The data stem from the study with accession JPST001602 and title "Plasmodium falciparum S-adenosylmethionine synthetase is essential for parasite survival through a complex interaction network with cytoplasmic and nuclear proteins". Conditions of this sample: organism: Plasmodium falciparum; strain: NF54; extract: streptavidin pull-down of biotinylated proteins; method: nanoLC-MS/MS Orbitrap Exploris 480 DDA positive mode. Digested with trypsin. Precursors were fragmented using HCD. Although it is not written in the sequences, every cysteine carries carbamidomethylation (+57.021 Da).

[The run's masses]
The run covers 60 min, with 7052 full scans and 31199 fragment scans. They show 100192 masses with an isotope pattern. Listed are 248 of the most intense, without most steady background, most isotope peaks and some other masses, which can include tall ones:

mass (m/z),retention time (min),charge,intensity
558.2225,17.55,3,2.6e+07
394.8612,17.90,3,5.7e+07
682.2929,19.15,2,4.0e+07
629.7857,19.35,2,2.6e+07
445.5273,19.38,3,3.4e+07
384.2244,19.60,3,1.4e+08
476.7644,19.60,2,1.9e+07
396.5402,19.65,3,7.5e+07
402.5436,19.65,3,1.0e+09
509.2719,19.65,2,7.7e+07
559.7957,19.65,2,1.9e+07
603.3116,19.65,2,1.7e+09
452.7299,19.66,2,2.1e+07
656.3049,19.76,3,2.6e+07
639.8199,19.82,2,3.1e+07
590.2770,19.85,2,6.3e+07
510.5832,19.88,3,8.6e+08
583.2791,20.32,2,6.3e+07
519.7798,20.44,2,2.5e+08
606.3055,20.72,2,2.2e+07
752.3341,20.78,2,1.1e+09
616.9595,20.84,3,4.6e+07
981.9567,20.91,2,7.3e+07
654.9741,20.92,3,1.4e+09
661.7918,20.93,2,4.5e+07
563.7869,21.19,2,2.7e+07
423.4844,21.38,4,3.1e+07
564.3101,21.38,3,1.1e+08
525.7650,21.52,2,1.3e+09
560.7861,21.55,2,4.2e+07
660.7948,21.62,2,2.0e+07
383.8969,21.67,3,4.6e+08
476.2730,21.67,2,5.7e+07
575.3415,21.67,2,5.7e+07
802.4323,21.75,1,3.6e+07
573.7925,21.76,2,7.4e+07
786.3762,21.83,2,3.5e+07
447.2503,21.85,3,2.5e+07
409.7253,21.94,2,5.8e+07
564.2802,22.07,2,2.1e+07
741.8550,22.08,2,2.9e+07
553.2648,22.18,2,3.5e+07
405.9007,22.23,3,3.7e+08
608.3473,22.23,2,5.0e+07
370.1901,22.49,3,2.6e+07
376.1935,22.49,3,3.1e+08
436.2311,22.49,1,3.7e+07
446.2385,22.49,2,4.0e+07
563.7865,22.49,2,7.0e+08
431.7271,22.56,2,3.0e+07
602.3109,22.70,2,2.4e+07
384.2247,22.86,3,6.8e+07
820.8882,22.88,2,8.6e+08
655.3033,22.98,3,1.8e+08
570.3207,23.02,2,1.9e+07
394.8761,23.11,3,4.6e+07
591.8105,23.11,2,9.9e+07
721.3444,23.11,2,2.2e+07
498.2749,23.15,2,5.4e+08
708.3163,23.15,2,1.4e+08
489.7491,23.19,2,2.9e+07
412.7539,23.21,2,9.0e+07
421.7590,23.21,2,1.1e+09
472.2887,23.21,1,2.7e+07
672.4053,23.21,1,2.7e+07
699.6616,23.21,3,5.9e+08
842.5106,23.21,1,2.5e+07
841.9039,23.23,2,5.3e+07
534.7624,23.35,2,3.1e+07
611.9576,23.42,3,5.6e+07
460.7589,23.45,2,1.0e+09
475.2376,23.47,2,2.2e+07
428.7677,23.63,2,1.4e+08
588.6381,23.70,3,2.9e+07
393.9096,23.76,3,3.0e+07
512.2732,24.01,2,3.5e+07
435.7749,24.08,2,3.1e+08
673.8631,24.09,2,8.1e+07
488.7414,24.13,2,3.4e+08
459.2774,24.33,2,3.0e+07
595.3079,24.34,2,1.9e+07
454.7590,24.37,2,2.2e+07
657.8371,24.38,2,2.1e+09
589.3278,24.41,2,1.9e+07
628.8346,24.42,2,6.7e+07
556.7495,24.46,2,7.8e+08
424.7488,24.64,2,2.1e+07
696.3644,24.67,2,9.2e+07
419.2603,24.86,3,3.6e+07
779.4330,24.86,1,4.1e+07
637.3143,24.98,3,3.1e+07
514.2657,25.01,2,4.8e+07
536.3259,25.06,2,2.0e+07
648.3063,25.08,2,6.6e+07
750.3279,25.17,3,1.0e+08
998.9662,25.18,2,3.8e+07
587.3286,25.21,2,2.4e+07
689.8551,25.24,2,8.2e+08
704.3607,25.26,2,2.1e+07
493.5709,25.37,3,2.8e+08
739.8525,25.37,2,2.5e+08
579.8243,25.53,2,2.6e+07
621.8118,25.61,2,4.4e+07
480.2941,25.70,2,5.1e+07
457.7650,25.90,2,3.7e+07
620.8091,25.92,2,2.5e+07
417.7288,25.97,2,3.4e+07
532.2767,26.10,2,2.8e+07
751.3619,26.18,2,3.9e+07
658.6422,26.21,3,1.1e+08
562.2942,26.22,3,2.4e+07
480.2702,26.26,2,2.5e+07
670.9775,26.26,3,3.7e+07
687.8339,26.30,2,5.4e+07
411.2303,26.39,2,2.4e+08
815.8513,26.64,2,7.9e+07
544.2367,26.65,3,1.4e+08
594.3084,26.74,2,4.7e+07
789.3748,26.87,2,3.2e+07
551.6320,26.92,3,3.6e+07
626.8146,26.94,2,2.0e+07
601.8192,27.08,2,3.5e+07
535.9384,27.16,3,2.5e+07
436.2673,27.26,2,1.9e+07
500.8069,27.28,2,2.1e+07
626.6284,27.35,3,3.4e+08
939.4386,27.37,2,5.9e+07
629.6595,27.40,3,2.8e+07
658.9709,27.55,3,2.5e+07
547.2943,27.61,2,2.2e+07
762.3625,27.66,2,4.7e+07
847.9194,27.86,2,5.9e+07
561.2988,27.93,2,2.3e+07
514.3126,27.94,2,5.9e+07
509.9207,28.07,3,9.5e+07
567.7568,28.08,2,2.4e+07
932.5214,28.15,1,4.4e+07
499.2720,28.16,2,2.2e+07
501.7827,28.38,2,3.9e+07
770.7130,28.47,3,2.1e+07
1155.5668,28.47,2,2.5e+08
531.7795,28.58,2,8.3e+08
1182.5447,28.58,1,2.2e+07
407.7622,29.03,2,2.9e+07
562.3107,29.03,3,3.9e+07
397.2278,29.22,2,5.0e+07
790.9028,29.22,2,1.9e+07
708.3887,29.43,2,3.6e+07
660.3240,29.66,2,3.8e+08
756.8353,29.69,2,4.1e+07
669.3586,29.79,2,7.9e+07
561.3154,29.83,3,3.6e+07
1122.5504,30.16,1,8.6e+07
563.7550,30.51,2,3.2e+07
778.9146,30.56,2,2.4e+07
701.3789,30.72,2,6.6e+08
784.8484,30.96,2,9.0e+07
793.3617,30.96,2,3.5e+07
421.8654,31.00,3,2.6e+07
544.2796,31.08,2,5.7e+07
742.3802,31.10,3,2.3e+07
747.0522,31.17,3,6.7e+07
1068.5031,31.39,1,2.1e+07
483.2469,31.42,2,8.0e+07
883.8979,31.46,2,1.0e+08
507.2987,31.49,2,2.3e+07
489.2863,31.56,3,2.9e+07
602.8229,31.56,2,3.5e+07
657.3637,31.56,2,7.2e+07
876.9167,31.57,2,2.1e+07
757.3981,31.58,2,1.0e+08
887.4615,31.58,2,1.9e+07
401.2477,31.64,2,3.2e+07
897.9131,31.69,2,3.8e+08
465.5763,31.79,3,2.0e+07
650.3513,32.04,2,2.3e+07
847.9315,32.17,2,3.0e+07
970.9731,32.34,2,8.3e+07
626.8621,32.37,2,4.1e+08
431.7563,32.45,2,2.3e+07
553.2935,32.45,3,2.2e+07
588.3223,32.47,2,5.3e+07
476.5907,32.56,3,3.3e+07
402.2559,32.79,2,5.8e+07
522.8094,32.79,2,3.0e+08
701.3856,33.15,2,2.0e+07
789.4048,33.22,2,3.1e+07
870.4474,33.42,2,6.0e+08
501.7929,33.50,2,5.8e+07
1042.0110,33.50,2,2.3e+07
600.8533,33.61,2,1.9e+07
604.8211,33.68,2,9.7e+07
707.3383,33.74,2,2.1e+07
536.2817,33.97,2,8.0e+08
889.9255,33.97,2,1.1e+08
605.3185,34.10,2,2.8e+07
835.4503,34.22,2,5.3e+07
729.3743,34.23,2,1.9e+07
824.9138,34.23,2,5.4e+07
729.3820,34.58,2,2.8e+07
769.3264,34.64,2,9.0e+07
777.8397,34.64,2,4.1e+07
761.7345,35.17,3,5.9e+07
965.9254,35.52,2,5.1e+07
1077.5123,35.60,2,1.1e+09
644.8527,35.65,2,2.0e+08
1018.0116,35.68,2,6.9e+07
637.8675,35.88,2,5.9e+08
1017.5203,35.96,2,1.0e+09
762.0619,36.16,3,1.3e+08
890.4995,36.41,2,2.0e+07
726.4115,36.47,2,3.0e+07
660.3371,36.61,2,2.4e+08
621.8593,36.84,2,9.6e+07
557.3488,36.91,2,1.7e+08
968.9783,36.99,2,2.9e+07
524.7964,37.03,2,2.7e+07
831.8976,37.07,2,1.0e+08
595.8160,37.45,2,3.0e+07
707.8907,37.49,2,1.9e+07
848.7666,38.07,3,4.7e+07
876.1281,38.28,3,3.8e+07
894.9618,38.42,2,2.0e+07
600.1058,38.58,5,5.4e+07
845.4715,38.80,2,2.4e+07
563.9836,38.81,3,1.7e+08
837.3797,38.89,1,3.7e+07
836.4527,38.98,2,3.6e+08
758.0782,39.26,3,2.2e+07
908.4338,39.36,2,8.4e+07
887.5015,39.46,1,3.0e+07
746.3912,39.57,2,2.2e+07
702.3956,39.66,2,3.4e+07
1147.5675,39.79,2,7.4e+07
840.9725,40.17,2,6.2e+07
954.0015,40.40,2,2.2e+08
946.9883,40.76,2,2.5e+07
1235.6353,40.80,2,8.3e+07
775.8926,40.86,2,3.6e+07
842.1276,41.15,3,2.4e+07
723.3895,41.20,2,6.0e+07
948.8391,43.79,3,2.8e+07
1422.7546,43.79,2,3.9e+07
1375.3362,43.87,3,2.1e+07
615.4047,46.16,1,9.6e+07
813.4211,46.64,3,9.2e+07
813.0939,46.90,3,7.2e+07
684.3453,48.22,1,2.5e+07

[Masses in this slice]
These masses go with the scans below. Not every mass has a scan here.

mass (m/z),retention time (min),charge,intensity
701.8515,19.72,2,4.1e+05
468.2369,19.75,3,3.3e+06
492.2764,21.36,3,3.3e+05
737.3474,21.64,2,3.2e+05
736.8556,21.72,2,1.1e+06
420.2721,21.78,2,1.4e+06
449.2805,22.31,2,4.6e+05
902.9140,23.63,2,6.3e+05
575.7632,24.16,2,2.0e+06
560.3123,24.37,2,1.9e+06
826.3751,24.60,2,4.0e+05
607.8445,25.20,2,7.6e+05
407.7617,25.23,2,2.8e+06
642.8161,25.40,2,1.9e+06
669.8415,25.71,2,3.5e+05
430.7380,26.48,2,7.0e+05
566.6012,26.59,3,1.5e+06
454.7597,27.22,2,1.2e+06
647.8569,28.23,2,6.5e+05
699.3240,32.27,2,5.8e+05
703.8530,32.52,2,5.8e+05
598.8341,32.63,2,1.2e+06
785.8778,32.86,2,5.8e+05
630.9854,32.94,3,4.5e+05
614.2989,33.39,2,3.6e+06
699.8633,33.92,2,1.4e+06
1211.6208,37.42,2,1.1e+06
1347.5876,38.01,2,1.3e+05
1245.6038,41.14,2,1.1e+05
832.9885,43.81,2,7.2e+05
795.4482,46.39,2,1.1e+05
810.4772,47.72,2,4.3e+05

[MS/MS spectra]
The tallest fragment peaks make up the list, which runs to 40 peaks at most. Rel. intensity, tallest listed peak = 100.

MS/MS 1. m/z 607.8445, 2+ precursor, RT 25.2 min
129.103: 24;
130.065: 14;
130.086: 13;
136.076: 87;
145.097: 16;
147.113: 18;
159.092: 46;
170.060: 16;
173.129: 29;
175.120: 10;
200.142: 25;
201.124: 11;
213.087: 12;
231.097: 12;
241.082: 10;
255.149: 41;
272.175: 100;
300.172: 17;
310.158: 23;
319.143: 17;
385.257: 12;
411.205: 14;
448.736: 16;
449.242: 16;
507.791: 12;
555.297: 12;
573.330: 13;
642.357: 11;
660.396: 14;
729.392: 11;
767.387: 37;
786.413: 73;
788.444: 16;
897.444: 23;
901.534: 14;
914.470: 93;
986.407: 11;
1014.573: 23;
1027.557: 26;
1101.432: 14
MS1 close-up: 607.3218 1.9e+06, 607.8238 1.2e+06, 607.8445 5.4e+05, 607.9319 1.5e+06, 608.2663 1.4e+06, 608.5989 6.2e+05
Interpreted peaks: y1 147.11, y6 660.40, y7 1014.57, y7^2 507.79, b2 201.12, b3 555.30, y1-18 129.10, y1-17 130.09, a2 173.13
Potential peptides:
#1 TVK[+226.0776]VIATEK	tentative

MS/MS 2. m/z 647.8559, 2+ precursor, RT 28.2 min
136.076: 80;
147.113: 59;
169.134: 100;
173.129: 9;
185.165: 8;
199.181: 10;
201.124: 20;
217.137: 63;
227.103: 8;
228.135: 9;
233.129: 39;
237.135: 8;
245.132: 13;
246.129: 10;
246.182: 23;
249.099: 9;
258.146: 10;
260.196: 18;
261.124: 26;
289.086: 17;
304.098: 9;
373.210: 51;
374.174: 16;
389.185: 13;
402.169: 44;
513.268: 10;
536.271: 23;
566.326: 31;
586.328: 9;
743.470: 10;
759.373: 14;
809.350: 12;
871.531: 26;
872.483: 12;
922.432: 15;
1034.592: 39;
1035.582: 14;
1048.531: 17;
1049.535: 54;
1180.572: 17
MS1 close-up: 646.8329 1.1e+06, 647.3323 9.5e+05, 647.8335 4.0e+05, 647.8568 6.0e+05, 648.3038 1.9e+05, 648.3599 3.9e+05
Interpreted peaks: y1 147.11, y2 260.20, y6 743.47, y7 871.53, y8 1034.59, y9^2 566.33, b2 261.12, b6 809.35, b7 922.43, a2 233.13, int(PYQ) 389.19, int(PYQEQI) 759.37, imm. Y 136.08
Potential peptides:
#1 YPYQEQIIIK	confident

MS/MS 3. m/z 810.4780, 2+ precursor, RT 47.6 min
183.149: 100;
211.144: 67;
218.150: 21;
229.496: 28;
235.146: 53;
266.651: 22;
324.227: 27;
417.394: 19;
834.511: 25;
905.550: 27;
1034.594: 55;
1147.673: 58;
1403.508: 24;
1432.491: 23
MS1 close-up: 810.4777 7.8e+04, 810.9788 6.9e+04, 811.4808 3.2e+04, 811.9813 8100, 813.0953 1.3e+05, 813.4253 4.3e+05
Interpreted peaks: y2 218.15, y8 834.51, y9 905.55, y10 1034.59, y11 1147.67, a2 235.15, int(PL-28) 183.15, int(PL) 211.14, int(PLL) 324.23
Potential peptides:
#1 YVPLLEAVGLTFVAK	fairly confident

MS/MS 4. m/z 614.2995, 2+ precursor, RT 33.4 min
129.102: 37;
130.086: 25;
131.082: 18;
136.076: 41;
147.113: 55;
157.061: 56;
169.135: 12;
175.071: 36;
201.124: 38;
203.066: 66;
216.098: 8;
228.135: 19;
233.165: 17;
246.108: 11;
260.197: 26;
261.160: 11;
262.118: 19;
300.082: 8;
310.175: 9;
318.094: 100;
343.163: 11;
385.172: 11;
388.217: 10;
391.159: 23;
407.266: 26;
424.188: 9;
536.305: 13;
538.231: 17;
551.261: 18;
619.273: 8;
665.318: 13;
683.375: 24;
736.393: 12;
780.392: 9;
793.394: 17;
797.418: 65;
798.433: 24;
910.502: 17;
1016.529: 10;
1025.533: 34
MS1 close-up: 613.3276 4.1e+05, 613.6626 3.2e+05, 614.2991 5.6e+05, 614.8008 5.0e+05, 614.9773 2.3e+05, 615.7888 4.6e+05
Interpreted peaks: y1 147.11, y2 260.20, y3 407.27, y4 536.31, y5 683.38, y6 797.42, y7 910.50, y8 1025.53, b2 203.07, b3 318.09, y1-18 129.10, y1-17 130.09, y6-17 780.39, b3-18 300.08, a2 175.07, int(IN) 228.14, int(FI-28) 233.17, int(FI) 261.16, int(NF) 262.12, int(DIN) 343.16, int(NFE) 391.16, int(FEF) 424.19, int(NFEF) 538.23
Potential peptides:
#1 SDDINFEFIK	confident

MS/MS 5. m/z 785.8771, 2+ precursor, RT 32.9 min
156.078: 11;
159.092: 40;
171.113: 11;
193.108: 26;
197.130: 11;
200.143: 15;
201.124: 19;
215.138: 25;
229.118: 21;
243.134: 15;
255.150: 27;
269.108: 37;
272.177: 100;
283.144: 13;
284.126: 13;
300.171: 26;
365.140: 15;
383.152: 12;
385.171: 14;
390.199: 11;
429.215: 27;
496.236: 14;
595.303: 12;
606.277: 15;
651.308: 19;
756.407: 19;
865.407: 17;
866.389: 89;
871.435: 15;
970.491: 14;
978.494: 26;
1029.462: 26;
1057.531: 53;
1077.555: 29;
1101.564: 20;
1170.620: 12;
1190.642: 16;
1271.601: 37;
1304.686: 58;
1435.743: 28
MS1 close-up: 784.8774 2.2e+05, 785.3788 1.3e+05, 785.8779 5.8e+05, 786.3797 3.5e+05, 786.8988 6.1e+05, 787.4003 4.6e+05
Interpreted peaks: y3 390.20, y5 606.28, y6^2 385.17, y7 866.39, y8 1029.46, y10 1271.60, b2 300.17, b3 429.22, a2 272.18, imm. W 159.09
Potential peptides:
#1 WIELYPYSENEK	confident

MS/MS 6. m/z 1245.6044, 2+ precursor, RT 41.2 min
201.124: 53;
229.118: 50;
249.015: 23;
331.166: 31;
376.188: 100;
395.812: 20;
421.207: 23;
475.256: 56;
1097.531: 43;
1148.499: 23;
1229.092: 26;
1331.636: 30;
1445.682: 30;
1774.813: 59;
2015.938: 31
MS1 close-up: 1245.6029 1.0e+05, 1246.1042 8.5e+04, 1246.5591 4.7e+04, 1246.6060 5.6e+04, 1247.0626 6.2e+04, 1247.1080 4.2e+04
Interpreted peaks: y9 1097.53, y11 1331.64, y12 1445.68, y17 2015.94, b2 229.12, b3 376.19, b4 475.26, y3-18 421.21, a2 201.12
Potential peptides:
#1 DIFVIDENVNSFTLEESVEYK	fairly confident

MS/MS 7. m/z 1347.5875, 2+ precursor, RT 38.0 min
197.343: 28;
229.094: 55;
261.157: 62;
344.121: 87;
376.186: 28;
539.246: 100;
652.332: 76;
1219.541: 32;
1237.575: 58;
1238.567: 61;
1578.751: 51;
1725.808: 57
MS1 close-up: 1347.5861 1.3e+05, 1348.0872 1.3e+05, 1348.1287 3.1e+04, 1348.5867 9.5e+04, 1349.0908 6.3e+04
Interpreted peaks: y2 261.16, y3 376.19, y4 539.25, y5 652.33, y10 1237.58, y13 1578.75, y14 1725.81, b2 229.09, b3 344.12
Potential peptides:
#1 NNDFSDEFFNNINENDLLYDNK	fairly confident

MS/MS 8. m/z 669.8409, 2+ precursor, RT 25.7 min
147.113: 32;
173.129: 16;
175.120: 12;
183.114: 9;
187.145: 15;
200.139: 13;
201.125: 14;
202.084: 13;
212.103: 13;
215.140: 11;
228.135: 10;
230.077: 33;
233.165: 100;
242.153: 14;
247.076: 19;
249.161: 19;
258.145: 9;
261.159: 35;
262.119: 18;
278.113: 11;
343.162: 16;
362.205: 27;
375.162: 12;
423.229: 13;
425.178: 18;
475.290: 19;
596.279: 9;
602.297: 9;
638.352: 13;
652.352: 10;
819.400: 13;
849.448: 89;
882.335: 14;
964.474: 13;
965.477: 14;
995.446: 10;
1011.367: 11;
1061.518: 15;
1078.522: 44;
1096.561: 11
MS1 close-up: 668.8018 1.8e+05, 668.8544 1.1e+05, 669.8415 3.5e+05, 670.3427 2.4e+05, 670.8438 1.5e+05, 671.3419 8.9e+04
Interpreted peaks: y1 147.11, y3 362.21, y4 475.29, y5 638.35, y7 849.45, y8 964.47, y9 1078.52, b2 261.16, a2 233.17, int(IN-28) 200.14, int(ND-28) 202.08, int(PN) 212.10, int(IN) 228.14, int(ND) 230.08, int(FN) 262.12, int(NY) 278.11, int(PNYIN) 602.30, y8 13C 965.48
Potential peptides:
#1 LFNDPNYINTK	confident

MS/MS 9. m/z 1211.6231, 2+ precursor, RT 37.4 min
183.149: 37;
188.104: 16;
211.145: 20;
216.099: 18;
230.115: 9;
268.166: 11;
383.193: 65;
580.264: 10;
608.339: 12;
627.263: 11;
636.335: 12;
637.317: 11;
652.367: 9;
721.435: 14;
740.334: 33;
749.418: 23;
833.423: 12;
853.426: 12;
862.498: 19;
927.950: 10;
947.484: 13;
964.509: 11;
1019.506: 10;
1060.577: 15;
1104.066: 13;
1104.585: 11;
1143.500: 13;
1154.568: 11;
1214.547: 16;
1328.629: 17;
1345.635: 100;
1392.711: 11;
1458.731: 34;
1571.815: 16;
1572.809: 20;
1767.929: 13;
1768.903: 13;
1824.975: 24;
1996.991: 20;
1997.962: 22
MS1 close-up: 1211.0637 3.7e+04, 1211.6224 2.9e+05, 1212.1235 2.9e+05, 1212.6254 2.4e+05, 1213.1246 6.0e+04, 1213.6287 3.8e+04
Interpreted peaks: none
Potential peptides: unidentified

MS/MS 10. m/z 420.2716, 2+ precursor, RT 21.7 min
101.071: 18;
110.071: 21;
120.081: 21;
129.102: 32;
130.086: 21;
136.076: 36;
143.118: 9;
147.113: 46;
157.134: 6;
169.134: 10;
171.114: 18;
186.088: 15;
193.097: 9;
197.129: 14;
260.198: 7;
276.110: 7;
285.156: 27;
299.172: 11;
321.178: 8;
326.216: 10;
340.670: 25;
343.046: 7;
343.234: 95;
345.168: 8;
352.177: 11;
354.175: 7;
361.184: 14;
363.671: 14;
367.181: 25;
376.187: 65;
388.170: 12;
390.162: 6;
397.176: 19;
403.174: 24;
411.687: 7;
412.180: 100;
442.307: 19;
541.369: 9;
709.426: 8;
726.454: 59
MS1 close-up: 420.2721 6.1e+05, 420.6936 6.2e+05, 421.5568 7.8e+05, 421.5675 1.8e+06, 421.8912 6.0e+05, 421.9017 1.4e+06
Interpreted peaks: y1 147.11, y3 343.23, y4 442.31, y5 541.37, y7 726.45, b2 171.11, b3 299.17, y1-18 129.10, y1-17 130.09, y7-17 709.43, a2 143.12, int(GQV) 285.16, imm. Q 101.07
Potential peptides:
#1 IGQVVPVK	confident

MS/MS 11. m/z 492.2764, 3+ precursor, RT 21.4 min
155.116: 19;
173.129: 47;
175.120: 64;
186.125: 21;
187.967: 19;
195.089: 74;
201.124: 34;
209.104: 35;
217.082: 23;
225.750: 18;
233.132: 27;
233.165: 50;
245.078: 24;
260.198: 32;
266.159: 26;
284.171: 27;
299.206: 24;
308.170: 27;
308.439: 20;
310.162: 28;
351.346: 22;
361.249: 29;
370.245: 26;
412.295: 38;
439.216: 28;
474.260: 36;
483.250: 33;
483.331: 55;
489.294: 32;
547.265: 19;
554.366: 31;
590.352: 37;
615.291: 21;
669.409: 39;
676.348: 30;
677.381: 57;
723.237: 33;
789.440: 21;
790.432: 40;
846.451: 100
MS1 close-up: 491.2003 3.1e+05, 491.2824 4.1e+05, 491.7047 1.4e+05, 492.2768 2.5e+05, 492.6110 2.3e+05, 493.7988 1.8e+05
Interpreted peaks: y2 260.20, y3 361.25, y4 489.29, y5 590.35, y6 677.38, b2 186.13, b3 299.21, b4 412.30, b5 483.33, b6 554.37, b5-18^2 233.17
Potential peptides:
#1 KGILAADESTQTIK	confident

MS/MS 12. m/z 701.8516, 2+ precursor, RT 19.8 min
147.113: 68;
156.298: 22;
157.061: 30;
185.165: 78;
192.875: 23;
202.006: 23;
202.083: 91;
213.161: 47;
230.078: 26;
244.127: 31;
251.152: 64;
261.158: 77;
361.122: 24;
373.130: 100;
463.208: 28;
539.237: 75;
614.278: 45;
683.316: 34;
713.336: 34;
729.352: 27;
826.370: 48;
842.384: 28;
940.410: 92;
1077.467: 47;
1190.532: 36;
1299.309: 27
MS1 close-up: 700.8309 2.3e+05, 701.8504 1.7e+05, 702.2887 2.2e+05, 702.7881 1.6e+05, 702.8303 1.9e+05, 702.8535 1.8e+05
Interpreted peaks: y1 147.11, y2 261.16, y4 463.21, y7 826.37, y8 940.41, y9 1077.47, y9^2 539.24, y10 1190.53, b2 213.16, y2-17 244.13, a2 185.17, int(NS) 202.08, int(DN) 230.08, int(LH) 251.15
Potential peptides:
#1 IVLHNSEFSDNK	confident

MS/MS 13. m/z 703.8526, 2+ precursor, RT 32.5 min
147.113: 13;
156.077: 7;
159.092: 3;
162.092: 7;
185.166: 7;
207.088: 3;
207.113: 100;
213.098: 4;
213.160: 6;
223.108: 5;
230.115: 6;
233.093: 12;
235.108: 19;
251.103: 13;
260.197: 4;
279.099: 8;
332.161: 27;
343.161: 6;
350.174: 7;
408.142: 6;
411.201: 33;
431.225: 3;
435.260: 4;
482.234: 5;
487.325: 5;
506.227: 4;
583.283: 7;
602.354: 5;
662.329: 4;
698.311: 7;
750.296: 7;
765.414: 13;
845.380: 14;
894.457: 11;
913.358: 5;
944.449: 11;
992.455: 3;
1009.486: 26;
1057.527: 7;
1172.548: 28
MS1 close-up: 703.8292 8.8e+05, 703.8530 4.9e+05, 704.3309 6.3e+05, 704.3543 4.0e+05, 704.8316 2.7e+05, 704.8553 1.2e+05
Interpreted peaks: y1 156.08, y2 213.10, y4 411.20, y5 482.23, y6 583.28, y7 698.31, y8 845.38, y9 944.45, y10 1057.53, b2 251.10, b3 350.17, b2-18 233.09, b3-18 332.16, a2 223.11
Potential peptides:
#1 YSVIVFDTAPTGH	confident

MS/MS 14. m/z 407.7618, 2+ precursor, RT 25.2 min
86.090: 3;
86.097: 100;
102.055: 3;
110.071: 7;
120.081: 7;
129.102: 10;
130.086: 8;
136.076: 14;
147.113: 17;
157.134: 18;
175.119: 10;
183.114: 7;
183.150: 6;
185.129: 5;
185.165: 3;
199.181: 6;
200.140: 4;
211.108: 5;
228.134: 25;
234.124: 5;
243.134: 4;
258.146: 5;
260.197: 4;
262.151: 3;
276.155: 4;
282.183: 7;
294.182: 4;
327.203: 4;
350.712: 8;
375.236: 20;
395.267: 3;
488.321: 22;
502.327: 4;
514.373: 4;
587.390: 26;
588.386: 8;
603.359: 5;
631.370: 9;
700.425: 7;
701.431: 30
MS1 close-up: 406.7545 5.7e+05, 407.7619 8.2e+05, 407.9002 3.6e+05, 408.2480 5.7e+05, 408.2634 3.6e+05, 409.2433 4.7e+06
Interpreted peaks: y1 175.12, y2 262.15, y3 375.24, y4 488.32, y5 587.39, y6 701.43, b2 228.13, b3 327.20, b2-17 211.11, a2 200.14, imm. L/I 86.10
Potential peptides:
#1 INVILSR	confident

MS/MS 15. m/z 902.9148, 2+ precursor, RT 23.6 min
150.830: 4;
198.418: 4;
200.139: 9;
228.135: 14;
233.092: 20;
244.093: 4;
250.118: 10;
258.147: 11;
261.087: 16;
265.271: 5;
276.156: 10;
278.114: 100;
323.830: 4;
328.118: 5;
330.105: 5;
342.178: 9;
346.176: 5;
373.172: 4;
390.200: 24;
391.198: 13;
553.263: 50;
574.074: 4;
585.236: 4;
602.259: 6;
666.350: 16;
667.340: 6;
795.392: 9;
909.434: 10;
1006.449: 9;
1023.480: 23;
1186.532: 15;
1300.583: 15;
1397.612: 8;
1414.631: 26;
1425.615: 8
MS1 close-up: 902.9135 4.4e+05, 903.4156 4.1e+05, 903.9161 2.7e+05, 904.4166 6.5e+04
Interpreted peaks: y2 276.16, y3 390.20, y4 553.26, y5 666.35, y6 795.39, y7 909.43, y8 1023.48, y9 1186.53, y10 1300.58, y11 1414.63, b2 278.11, b3 391.20, y2-18 258.15, y3-17 373.17, y8-17 1006.45, b2-17 261.09, b5-17 602.26, b11-18 1397.61, a2 250.12, int(NI-28) 200.14, int(NI) 228.14, int(NE) 244.09, int(NIN) 342.18
Potential peptides:
#1 YNINNYNNEIYNEK	confident

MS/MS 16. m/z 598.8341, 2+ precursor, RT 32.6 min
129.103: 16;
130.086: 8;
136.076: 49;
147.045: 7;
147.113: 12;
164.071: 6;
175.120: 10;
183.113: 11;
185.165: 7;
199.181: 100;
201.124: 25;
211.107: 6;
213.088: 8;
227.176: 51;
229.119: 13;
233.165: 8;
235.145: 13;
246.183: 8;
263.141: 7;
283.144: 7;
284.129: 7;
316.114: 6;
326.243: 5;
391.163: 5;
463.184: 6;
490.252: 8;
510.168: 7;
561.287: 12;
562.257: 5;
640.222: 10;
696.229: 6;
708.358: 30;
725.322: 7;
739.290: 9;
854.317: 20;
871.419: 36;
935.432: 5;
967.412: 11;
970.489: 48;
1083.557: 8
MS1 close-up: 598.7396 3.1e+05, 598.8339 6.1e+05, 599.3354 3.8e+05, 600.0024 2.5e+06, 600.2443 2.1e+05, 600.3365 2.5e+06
Interpreted peaks: y1 147.11, y2 246.18, y4 490.25, y5 561.29, y6 708.36, y7 871.42, y8 970.49, b2 227.18, b3 326.24, y1-18 129.10, y1-17 130.09, a2 199.18, int(EV-28) 201.12, int(EV-18) 211.11, int(EV) 229.12, int(VY-28) 235.15, int(VY) 263.14, int(ADE) 316.11, int(FADE) 463.18, imm. Y 136.08
Potential peptides:
#1 IIVYFADEVK	confident

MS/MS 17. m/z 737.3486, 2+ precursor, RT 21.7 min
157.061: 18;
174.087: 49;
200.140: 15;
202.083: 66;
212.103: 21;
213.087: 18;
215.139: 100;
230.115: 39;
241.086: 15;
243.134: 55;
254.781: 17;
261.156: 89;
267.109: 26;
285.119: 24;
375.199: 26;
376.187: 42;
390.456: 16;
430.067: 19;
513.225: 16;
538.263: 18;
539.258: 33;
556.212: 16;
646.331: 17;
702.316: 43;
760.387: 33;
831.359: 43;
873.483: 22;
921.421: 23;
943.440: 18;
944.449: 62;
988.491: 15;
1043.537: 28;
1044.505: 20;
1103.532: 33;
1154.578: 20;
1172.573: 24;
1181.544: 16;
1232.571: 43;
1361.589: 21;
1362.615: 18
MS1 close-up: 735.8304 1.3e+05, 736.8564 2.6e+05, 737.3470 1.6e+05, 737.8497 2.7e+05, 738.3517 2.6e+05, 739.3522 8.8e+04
Interpreted peaks: y2 261.16, y3 376.19, y4 539.26, y5 702.32, y6 831.36, y7 944.45, b2 202.08, b3-18 285.12, b5-17 513.23, a2 174.09, int(YYN[+0.9840]N) 556.21
Potential peptides:
#1 NSTQVIEYYN[+0.9840]NK	fairly confident

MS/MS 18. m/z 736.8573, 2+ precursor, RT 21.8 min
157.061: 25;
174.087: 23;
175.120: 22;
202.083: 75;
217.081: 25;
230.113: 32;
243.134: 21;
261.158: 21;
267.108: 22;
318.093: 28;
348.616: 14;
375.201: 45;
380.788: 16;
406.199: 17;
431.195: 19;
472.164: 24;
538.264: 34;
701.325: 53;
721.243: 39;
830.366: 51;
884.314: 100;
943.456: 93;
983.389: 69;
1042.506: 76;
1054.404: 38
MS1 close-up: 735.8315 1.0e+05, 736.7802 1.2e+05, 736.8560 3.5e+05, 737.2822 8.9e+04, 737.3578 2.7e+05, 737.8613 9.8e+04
Compared with scan 17, this peptide measures about 0.98 Da lighter. The peaks in common include that scan's b2 and y2. Moved by the same mass: that scan's y3 to 375.20, y4 to 538.26, y5 to 701.33, y6 to 830.37, y7 to 943.46.
Interpreted peaks: y2 261.16, y3 375.20, y4 538.26, y5 701.33, y6 830.37, y7 943.46, y8 1042.51, b2 202.08, b4 431.20, a2 174.09, int(TQ) 230.11, int(IE) 243.13, int(IEY) 406.20
Potential peptides:
#1 NSTQVIEYYNNK	confident

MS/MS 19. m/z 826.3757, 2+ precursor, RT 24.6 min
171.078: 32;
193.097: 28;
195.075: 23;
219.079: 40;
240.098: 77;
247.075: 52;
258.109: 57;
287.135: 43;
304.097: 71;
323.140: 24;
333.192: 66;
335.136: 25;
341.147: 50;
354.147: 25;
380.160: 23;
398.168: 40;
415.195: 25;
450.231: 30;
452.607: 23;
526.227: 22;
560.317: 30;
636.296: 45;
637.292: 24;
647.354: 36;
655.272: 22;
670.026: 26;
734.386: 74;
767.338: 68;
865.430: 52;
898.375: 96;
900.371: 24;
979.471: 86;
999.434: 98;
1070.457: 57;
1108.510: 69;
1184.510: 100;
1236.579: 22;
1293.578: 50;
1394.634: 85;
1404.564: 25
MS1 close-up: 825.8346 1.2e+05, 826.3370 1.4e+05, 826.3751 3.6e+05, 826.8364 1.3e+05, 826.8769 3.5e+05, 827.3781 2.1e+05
Interpreted peaks: y2 333.19, y4 560.32, y5 647.35, y6 734.39, y7 865.43, y8 979.47, y9 1108.51, y10 1236.58, y11 1293.58, y12 1394.63, b2 258.11, b2-18 240.10, b3-18 341.15, b4-18 398.17, b5-18 526.23, b6-18 655.27, int(MS) 219.08, int(QTG) 287.14, int(QTGQ) 415.20
Potential peptides:
#1 EQTGQENMSSNLWK	confident
Likely co-fragmented peptide: DMGYNATMMADSTSR (2+, m/z 825.83): b2 247.08, b3 304.10, y4 450.23, y6 636.30, y7 767.34, y8 898.38, y10 1070.46, y11 1184.51

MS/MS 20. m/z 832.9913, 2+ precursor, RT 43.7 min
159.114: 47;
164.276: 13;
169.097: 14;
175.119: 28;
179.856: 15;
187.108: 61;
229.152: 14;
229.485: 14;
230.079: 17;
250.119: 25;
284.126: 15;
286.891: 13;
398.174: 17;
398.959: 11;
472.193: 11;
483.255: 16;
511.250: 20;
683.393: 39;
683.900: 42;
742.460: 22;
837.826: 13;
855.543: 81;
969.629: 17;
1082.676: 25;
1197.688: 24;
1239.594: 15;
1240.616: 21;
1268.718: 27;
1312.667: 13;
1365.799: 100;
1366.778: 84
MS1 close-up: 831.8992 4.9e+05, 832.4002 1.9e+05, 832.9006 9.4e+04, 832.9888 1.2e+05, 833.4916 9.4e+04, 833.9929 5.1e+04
Interpreted peaks: y1 175.12, y6 742.46, y7 855.54, y9 1082.68, y10 1197.69, y11 1268.72, y12 1365.80, y12^2 683.39, b2 187.11, b2-18 169.10, a2 159.11, int(DN) 230.08, int(PAD) 284.13, int(PADNI) 511.25, y12^2 13C 683.90
Potential peptides:
#1 SVLPADNIINNILIR	confident

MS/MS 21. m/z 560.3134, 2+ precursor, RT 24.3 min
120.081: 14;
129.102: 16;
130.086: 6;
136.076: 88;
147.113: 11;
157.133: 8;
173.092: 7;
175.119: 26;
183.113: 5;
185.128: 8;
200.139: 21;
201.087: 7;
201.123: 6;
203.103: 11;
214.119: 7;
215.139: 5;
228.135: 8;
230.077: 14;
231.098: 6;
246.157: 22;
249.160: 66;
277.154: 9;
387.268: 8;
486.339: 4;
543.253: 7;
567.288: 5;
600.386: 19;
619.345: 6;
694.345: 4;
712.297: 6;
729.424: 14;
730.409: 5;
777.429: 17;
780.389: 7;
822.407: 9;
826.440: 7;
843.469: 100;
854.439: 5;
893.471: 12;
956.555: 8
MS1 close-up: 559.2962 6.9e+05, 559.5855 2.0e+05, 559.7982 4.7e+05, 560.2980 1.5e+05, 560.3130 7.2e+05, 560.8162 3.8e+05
Interpreted peaks: y1 175.12, y3 387.27, y4 486.34, y5 600.39, y6 729.42, y7 843.47, y8 956.56, b2 277.15, y7-17 826.44, a2 249.16, int(IN-28) 200.14, int(NV) 214.12, int(IN) 228.14, imm. Y 136.08
Potential peptides:
#1 YINENVIVR	confident

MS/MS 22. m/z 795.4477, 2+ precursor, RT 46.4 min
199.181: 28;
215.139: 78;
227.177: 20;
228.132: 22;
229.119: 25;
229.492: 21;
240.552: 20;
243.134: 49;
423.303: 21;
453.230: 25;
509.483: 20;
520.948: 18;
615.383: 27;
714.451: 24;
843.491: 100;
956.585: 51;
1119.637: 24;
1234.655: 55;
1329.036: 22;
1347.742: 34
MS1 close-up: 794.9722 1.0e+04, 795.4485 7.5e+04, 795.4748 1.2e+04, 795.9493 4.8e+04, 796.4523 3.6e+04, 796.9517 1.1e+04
Interpreted peaks: y5 615.38, y6 714.45, y7 843.49, y8 956.59, y9 1119.64, y10 1234.66, y11 1347.74, b2 243.13, b4-18 453.23, a2 215.14, int(IL-28) 199.18, int(IL) 227.18, int(LD) 229.12
Potential peptides:
#1 EILDYIEVVDLIR	confident

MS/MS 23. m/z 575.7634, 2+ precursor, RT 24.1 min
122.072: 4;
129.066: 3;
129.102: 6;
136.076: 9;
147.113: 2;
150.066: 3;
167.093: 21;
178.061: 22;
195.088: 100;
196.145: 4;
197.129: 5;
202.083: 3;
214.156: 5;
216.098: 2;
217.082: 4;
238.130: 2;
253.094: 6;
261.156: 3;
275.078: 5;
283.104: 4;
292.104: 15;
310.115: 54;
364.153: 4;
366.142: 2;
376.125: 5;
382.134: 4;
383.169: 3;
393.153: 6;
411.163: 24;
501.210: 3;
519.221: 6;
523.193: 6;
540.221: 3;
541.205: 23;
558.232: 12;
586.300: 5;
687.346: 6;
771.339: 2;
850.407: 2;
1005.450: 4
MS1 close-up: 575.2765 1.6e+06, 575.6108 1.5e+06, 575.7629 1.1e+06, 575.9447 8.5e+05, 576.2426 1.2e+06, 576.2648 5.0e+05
Interpreted peaks: y4 586.30, y5 687.35, y6 850.41, b3-18 283.10, imm. Y 136.08
Potential peptides:
#1 EGNYTTYFR	fairly confident

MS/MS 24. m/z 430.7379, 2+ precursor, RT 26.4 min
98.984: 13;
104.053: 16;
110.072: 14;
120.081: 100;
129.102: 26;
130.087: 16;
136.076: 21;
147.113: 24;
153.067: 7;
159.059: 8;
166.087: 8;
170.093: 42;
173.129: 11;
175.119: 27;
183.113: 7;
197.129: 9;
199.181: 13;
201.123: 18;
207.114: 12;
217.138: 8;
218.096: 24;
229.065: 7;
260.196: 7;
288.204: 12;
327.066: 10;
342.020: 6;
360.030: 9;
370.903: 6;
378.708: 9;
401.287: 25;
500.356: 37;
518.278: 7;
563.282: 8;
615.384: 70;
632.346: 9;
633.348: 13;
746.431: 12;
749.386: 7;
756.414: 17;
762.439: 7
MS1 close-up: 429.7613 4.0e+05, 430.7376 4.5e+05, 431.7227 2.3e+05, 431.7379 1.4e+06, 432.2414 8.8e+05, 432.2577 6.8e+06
Interpreted peaks: y1 175.12, y2 288.20, y3 401.29, y4 500.36, y5 615.38, y6 746.43, b2-17 229.07, a2 218.10, imm. M 104.05
Potential peptides:
#1 NMDVILR	confident

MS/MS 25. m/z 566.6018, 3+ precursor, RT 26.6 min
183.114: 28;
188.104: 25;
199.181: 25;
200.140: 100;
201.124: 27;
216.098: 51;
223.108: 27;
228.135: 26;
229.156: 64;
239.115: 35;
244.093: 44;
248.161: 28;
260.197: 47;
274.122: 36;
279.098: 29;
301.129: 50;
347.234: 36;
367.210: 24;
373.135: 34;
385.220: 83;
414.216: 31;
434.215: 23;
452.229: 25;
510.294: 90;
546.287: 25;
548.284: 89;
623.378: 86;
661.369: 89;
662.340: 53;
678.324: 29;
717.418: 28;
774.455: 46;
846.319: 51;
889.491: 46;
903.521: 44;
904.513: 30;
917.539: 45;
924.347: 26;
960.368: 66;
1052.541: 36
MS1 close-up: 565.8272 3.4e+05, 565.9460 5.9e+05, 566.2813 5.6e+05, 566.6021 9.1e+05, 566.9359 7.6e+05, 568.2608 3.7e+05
Interpreted peaks: y2 248.16, y3 385.22, y4 548.28, y5 661.37, y6 774.46, y7 889.49, y8 1052.54, b2 274.12, b7 924.35, y3-18 367.21, int(NEE) 373.14, int(LYH) 414.22
Potential peptides:
#1 LCNEEYDILYHTK	confident

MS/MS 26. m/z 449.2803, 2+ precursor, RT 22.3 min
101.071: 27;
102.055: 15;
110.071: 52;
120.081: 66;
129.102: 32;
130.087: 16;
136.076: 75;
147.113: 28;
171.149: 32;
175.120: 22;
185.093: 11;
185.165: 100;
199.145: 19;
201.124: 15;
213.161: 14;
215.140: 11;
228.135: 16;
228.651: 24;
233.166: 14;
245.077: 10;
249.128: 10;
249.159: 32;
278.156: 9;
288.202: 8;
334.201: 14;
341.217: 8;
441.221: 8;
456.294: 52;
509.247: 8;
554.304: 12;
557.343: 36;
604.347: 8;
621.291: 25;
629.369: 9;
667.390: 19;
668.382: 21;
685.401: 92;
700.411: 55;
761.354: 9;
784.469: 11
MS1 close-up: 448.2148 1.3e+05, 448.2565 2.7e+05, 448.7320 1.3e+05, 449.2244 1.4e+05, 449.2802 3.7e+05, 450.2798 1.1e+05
Interpreted peaks: y1 175.12, y2 288.20, y4 456.29, y4^2 228.65, y5 557.34, y6 685.40, y7 784.47, b2 213.16, b3 341.22, y6-18 667.39, y6-18^2 334.20, a2 185.17, int(VQ) 228.14, imm. Q 101.07
Potential peptides:
#1 LVQTPALR	confident

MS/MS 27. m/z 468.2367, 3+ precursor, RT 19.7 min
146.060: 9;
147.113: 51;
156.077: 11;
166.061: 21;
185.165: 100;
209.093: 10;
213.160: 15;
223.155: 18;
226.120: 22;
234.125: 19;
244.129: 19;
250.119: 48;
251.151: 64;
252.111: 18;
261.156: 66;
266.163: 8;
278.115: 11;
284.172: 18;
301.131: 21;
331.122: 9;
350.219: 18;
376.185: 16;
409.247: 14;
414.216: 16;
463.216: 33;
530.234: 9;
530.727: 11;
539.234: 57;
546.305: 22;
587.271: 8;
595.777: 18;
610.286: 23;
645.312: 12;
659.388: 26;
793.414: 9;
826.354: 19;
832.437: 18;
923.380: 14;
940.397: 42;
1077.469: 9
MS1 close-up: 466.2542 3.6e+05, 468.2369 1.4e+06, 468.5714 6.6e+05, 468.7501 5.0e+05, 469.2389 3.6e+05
Same neutral mass as scan 12, at another charge and at about the same time. Shared peaks include scan 12's b2, y1, y2, y4, y7, y8, y9 and y9^2.
Interpreted peaks: y1 147.11, y2 261.16, y3 376.19, y4 463.22, y5 610.29, y7 826.35, y8 940.40, y9 1077.47, y9^2 539.23, y10^2 595.78, y11^2 645.31, b2 213.16, b7 793.41, y2-17 244.13, y8-17 923.38, y9-18^2 530.23, y9-17^2 530.73, y10-17^2 587.27, a2 185.17, int(LH-28) 223.16, int(LH) 251.15, int(HN) 252.11, int(VLH) 350.22
Potential peptides:
#1 IVLHNSEFSDNK	confident

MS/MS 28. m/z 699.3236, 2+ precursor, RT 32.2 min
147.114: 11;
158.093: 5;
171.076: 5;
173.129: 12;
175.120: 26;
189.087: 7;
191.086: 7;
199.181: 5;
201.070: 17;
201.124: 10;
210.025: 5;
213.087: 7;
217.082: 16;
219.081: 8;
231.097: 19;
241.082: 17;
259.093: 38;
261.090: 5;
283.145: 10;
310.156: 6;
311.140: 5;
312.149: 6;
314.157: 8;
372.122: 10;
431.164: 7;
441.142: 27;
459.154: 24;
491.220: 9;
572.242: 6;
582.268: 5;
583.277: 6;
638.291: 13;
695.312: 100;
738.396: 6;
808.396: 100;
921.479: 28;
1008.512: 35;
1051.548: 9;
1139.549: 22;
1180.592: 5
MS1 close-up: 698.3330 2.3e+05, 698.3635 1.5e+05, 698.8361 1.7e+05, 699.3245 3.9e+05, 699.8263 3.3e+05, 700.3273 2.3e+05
Interpreted peaks: y1 175.12, y4 491.22, y5 638.29, y6 695.31, y7 808.40, y8 921.48, y9 1008.51, y10 1139.55, b2 259.09, y1-17 158.09, b2-18 241.08, b3-18 372.12, b4-18 459.15, b5-18 572.24, a2 231.10, int(SI-28) 173.13, int(MS-28) 191.09, int(MS-18) 201.07, int(SI) 201.12, int(MS) 219.08, int(EM) 261.09
Potential peptides:
#1 EEMSILGFNSDR	confident

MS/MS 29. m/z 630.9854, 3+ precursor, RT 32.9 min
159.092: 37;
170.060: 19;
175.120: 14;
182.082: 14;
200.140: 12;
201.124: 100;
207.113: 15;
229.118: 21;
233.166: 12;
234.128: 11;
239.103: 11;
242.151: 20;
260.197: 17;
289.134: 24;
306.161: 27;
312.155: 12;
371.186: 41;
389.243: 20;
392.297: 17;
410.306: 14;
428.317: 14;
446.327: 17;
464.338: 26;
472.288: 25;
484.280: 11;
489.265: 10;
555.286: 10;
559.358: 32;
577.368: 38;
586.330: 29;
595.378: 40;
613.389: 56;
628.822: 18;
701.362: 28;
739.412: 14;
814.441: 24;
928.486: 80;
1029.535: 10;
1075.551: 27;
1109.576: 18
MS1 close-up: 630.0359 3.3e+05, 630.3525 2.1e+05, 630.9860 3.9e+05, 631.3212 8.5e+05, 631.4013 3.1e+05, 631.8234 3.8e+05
Interpreted peaks: y4 489.27, y6 739.41, y10 1109.58, y10^2 555.29, y11^2 628.82, b2 229.12, b3-18 312.16, a2 201.12
Potential peptides:
#1 DLTASFFGNAQHIENVK	fairly confident

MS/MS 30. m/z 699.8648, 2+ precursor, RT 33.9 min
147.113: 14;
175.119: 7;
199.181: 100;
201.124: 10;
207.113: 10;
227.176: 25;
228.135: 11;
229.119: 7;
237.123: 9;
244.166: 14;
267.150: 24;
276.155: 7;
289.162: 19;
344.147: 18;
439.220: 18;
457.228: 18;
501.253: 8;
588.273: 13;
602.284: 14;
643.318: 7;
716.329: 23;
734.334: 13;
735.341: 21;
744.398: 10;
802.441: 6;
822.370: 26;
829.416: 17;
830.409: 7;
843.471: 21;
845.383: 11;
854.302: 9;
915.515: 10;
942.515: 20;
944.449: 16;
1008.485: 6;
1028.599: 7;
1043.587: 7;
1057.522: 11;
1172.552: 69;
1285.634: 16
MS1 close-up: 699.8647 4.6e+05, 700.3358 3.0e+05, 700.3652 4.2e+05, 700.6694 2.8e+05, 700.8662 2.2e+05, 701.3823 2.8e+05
Interpreted peaks: y1 147.11, y2 276.16, y3 439.22, y4 602.28, y5 716.33, y6 829.42, y8 1057.52, y9 1172.55, y10 1285.63, y10^2 643.32, b2 227.18, b4 457.23, a2 199.18, int(ID-28) 201.12, int(LN) 228.14, int(ID) 229.12, int(IDD) 344.15
Potential peptides:
#1 IIDDLLNYYEK	confident
Likely co-fragmented peptide: SFIGHTSDVFSVSFSPDNR (3+, m/z 700.34): y1 175.12, y2 289.16, y5 588.27, y6 735.34, b8 845.38, b9 944.45

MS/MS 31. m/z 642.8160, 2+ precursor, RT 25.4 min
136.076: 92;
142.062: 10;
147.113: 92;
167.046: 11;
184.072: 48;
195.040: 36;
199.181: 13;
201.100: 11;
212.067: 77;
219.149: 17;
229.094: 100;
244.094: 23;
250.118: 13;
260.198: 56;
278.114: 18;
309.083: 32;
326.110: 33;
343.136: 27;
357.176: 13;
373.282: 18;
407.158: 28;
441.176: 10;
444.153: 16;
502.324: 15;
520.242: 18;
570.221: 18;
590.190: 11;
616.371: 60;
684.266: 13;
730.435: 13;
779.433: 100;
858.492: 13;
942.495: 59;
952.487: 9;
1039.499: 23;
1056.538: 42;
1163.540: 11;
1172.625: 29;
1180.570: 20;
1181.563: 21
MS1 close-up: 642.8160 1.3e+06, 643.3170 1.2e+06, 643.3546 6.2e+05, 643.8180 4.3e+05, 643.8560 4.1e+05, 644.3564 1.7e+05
Interpreted peaks: y1 147.11, y2 260.20, y3 373.28, y4 502.32, y5 616.37, y6 779.43, y7 942.50, y8 1056.54, b2 229.09, b3 343.14, b2-17 212.07, b3-17 326.11, a2 201.10, int(NE) 244.09, int(NY-28) 250.12, int(NY) 278.11, int(NEI) 357.18, int(YNE) 407.16, int(NYY) 441.18, int(YNEI) 520.24, int(YYNE) 570.22, imm. Y 136.08
Potential peptides:
#1 NNNYYNEIIK	confident

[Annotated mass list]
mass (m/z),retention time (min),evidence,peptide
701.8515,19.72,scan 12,IVLHNSEFSDNK
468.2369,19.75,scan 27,IVLHNSEFSDNK
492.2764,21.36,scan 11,KGILAADESTQTIK
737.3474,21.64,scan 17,NSTQVIEYYN[+0.9840]NK
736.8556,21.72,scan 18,NSTQVIEYYNNK
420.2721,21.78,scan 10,IGQVVPVK
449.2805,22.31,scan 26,LVQTPALR
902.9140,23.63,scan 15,YNINNYNNEIYNEK
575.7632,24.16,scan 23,EGNYTTYFR
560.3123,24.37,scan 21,YINENVIVR
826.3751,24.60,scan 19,EQTGQENMSSNLWK
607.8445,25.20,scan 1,TVK[+226.0776]VIATEK (only a guess)
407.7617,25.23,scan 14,INVILSR
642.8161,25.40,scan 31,NNNYYNEIIK
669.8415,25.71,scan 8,LFNDPNYINTK
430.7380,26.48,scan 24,NMDVILR
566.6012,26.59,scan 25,LCNEEYDILYHTK
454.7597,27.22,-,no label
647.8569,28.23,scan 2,YPYQEQIIIK
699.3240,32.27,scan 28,EEMSILGFNSDR
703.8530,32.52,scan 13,YSVIVFDTAPTGH
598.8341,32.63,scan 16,IIVYFADEVK
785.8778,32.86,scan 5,WIELYPYSENEK
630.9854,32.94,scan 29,DLTASFFGNAQHIENVK
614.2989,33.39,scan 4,SDDINFEFIK
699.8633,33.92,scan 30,IIDDLLNYYEK
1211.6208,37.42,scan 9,no label
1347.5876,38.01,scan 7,NNDFSDEFFNNINENDLLYDNK
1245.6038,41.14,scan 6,DIFVIDENVNSFTLEESVEYK
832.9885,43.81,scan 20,SVLPADNIINNILIR
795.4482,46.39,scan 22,EILDYIEVVDLIR
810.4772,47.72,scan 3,YVPLLEAVGLTFVAK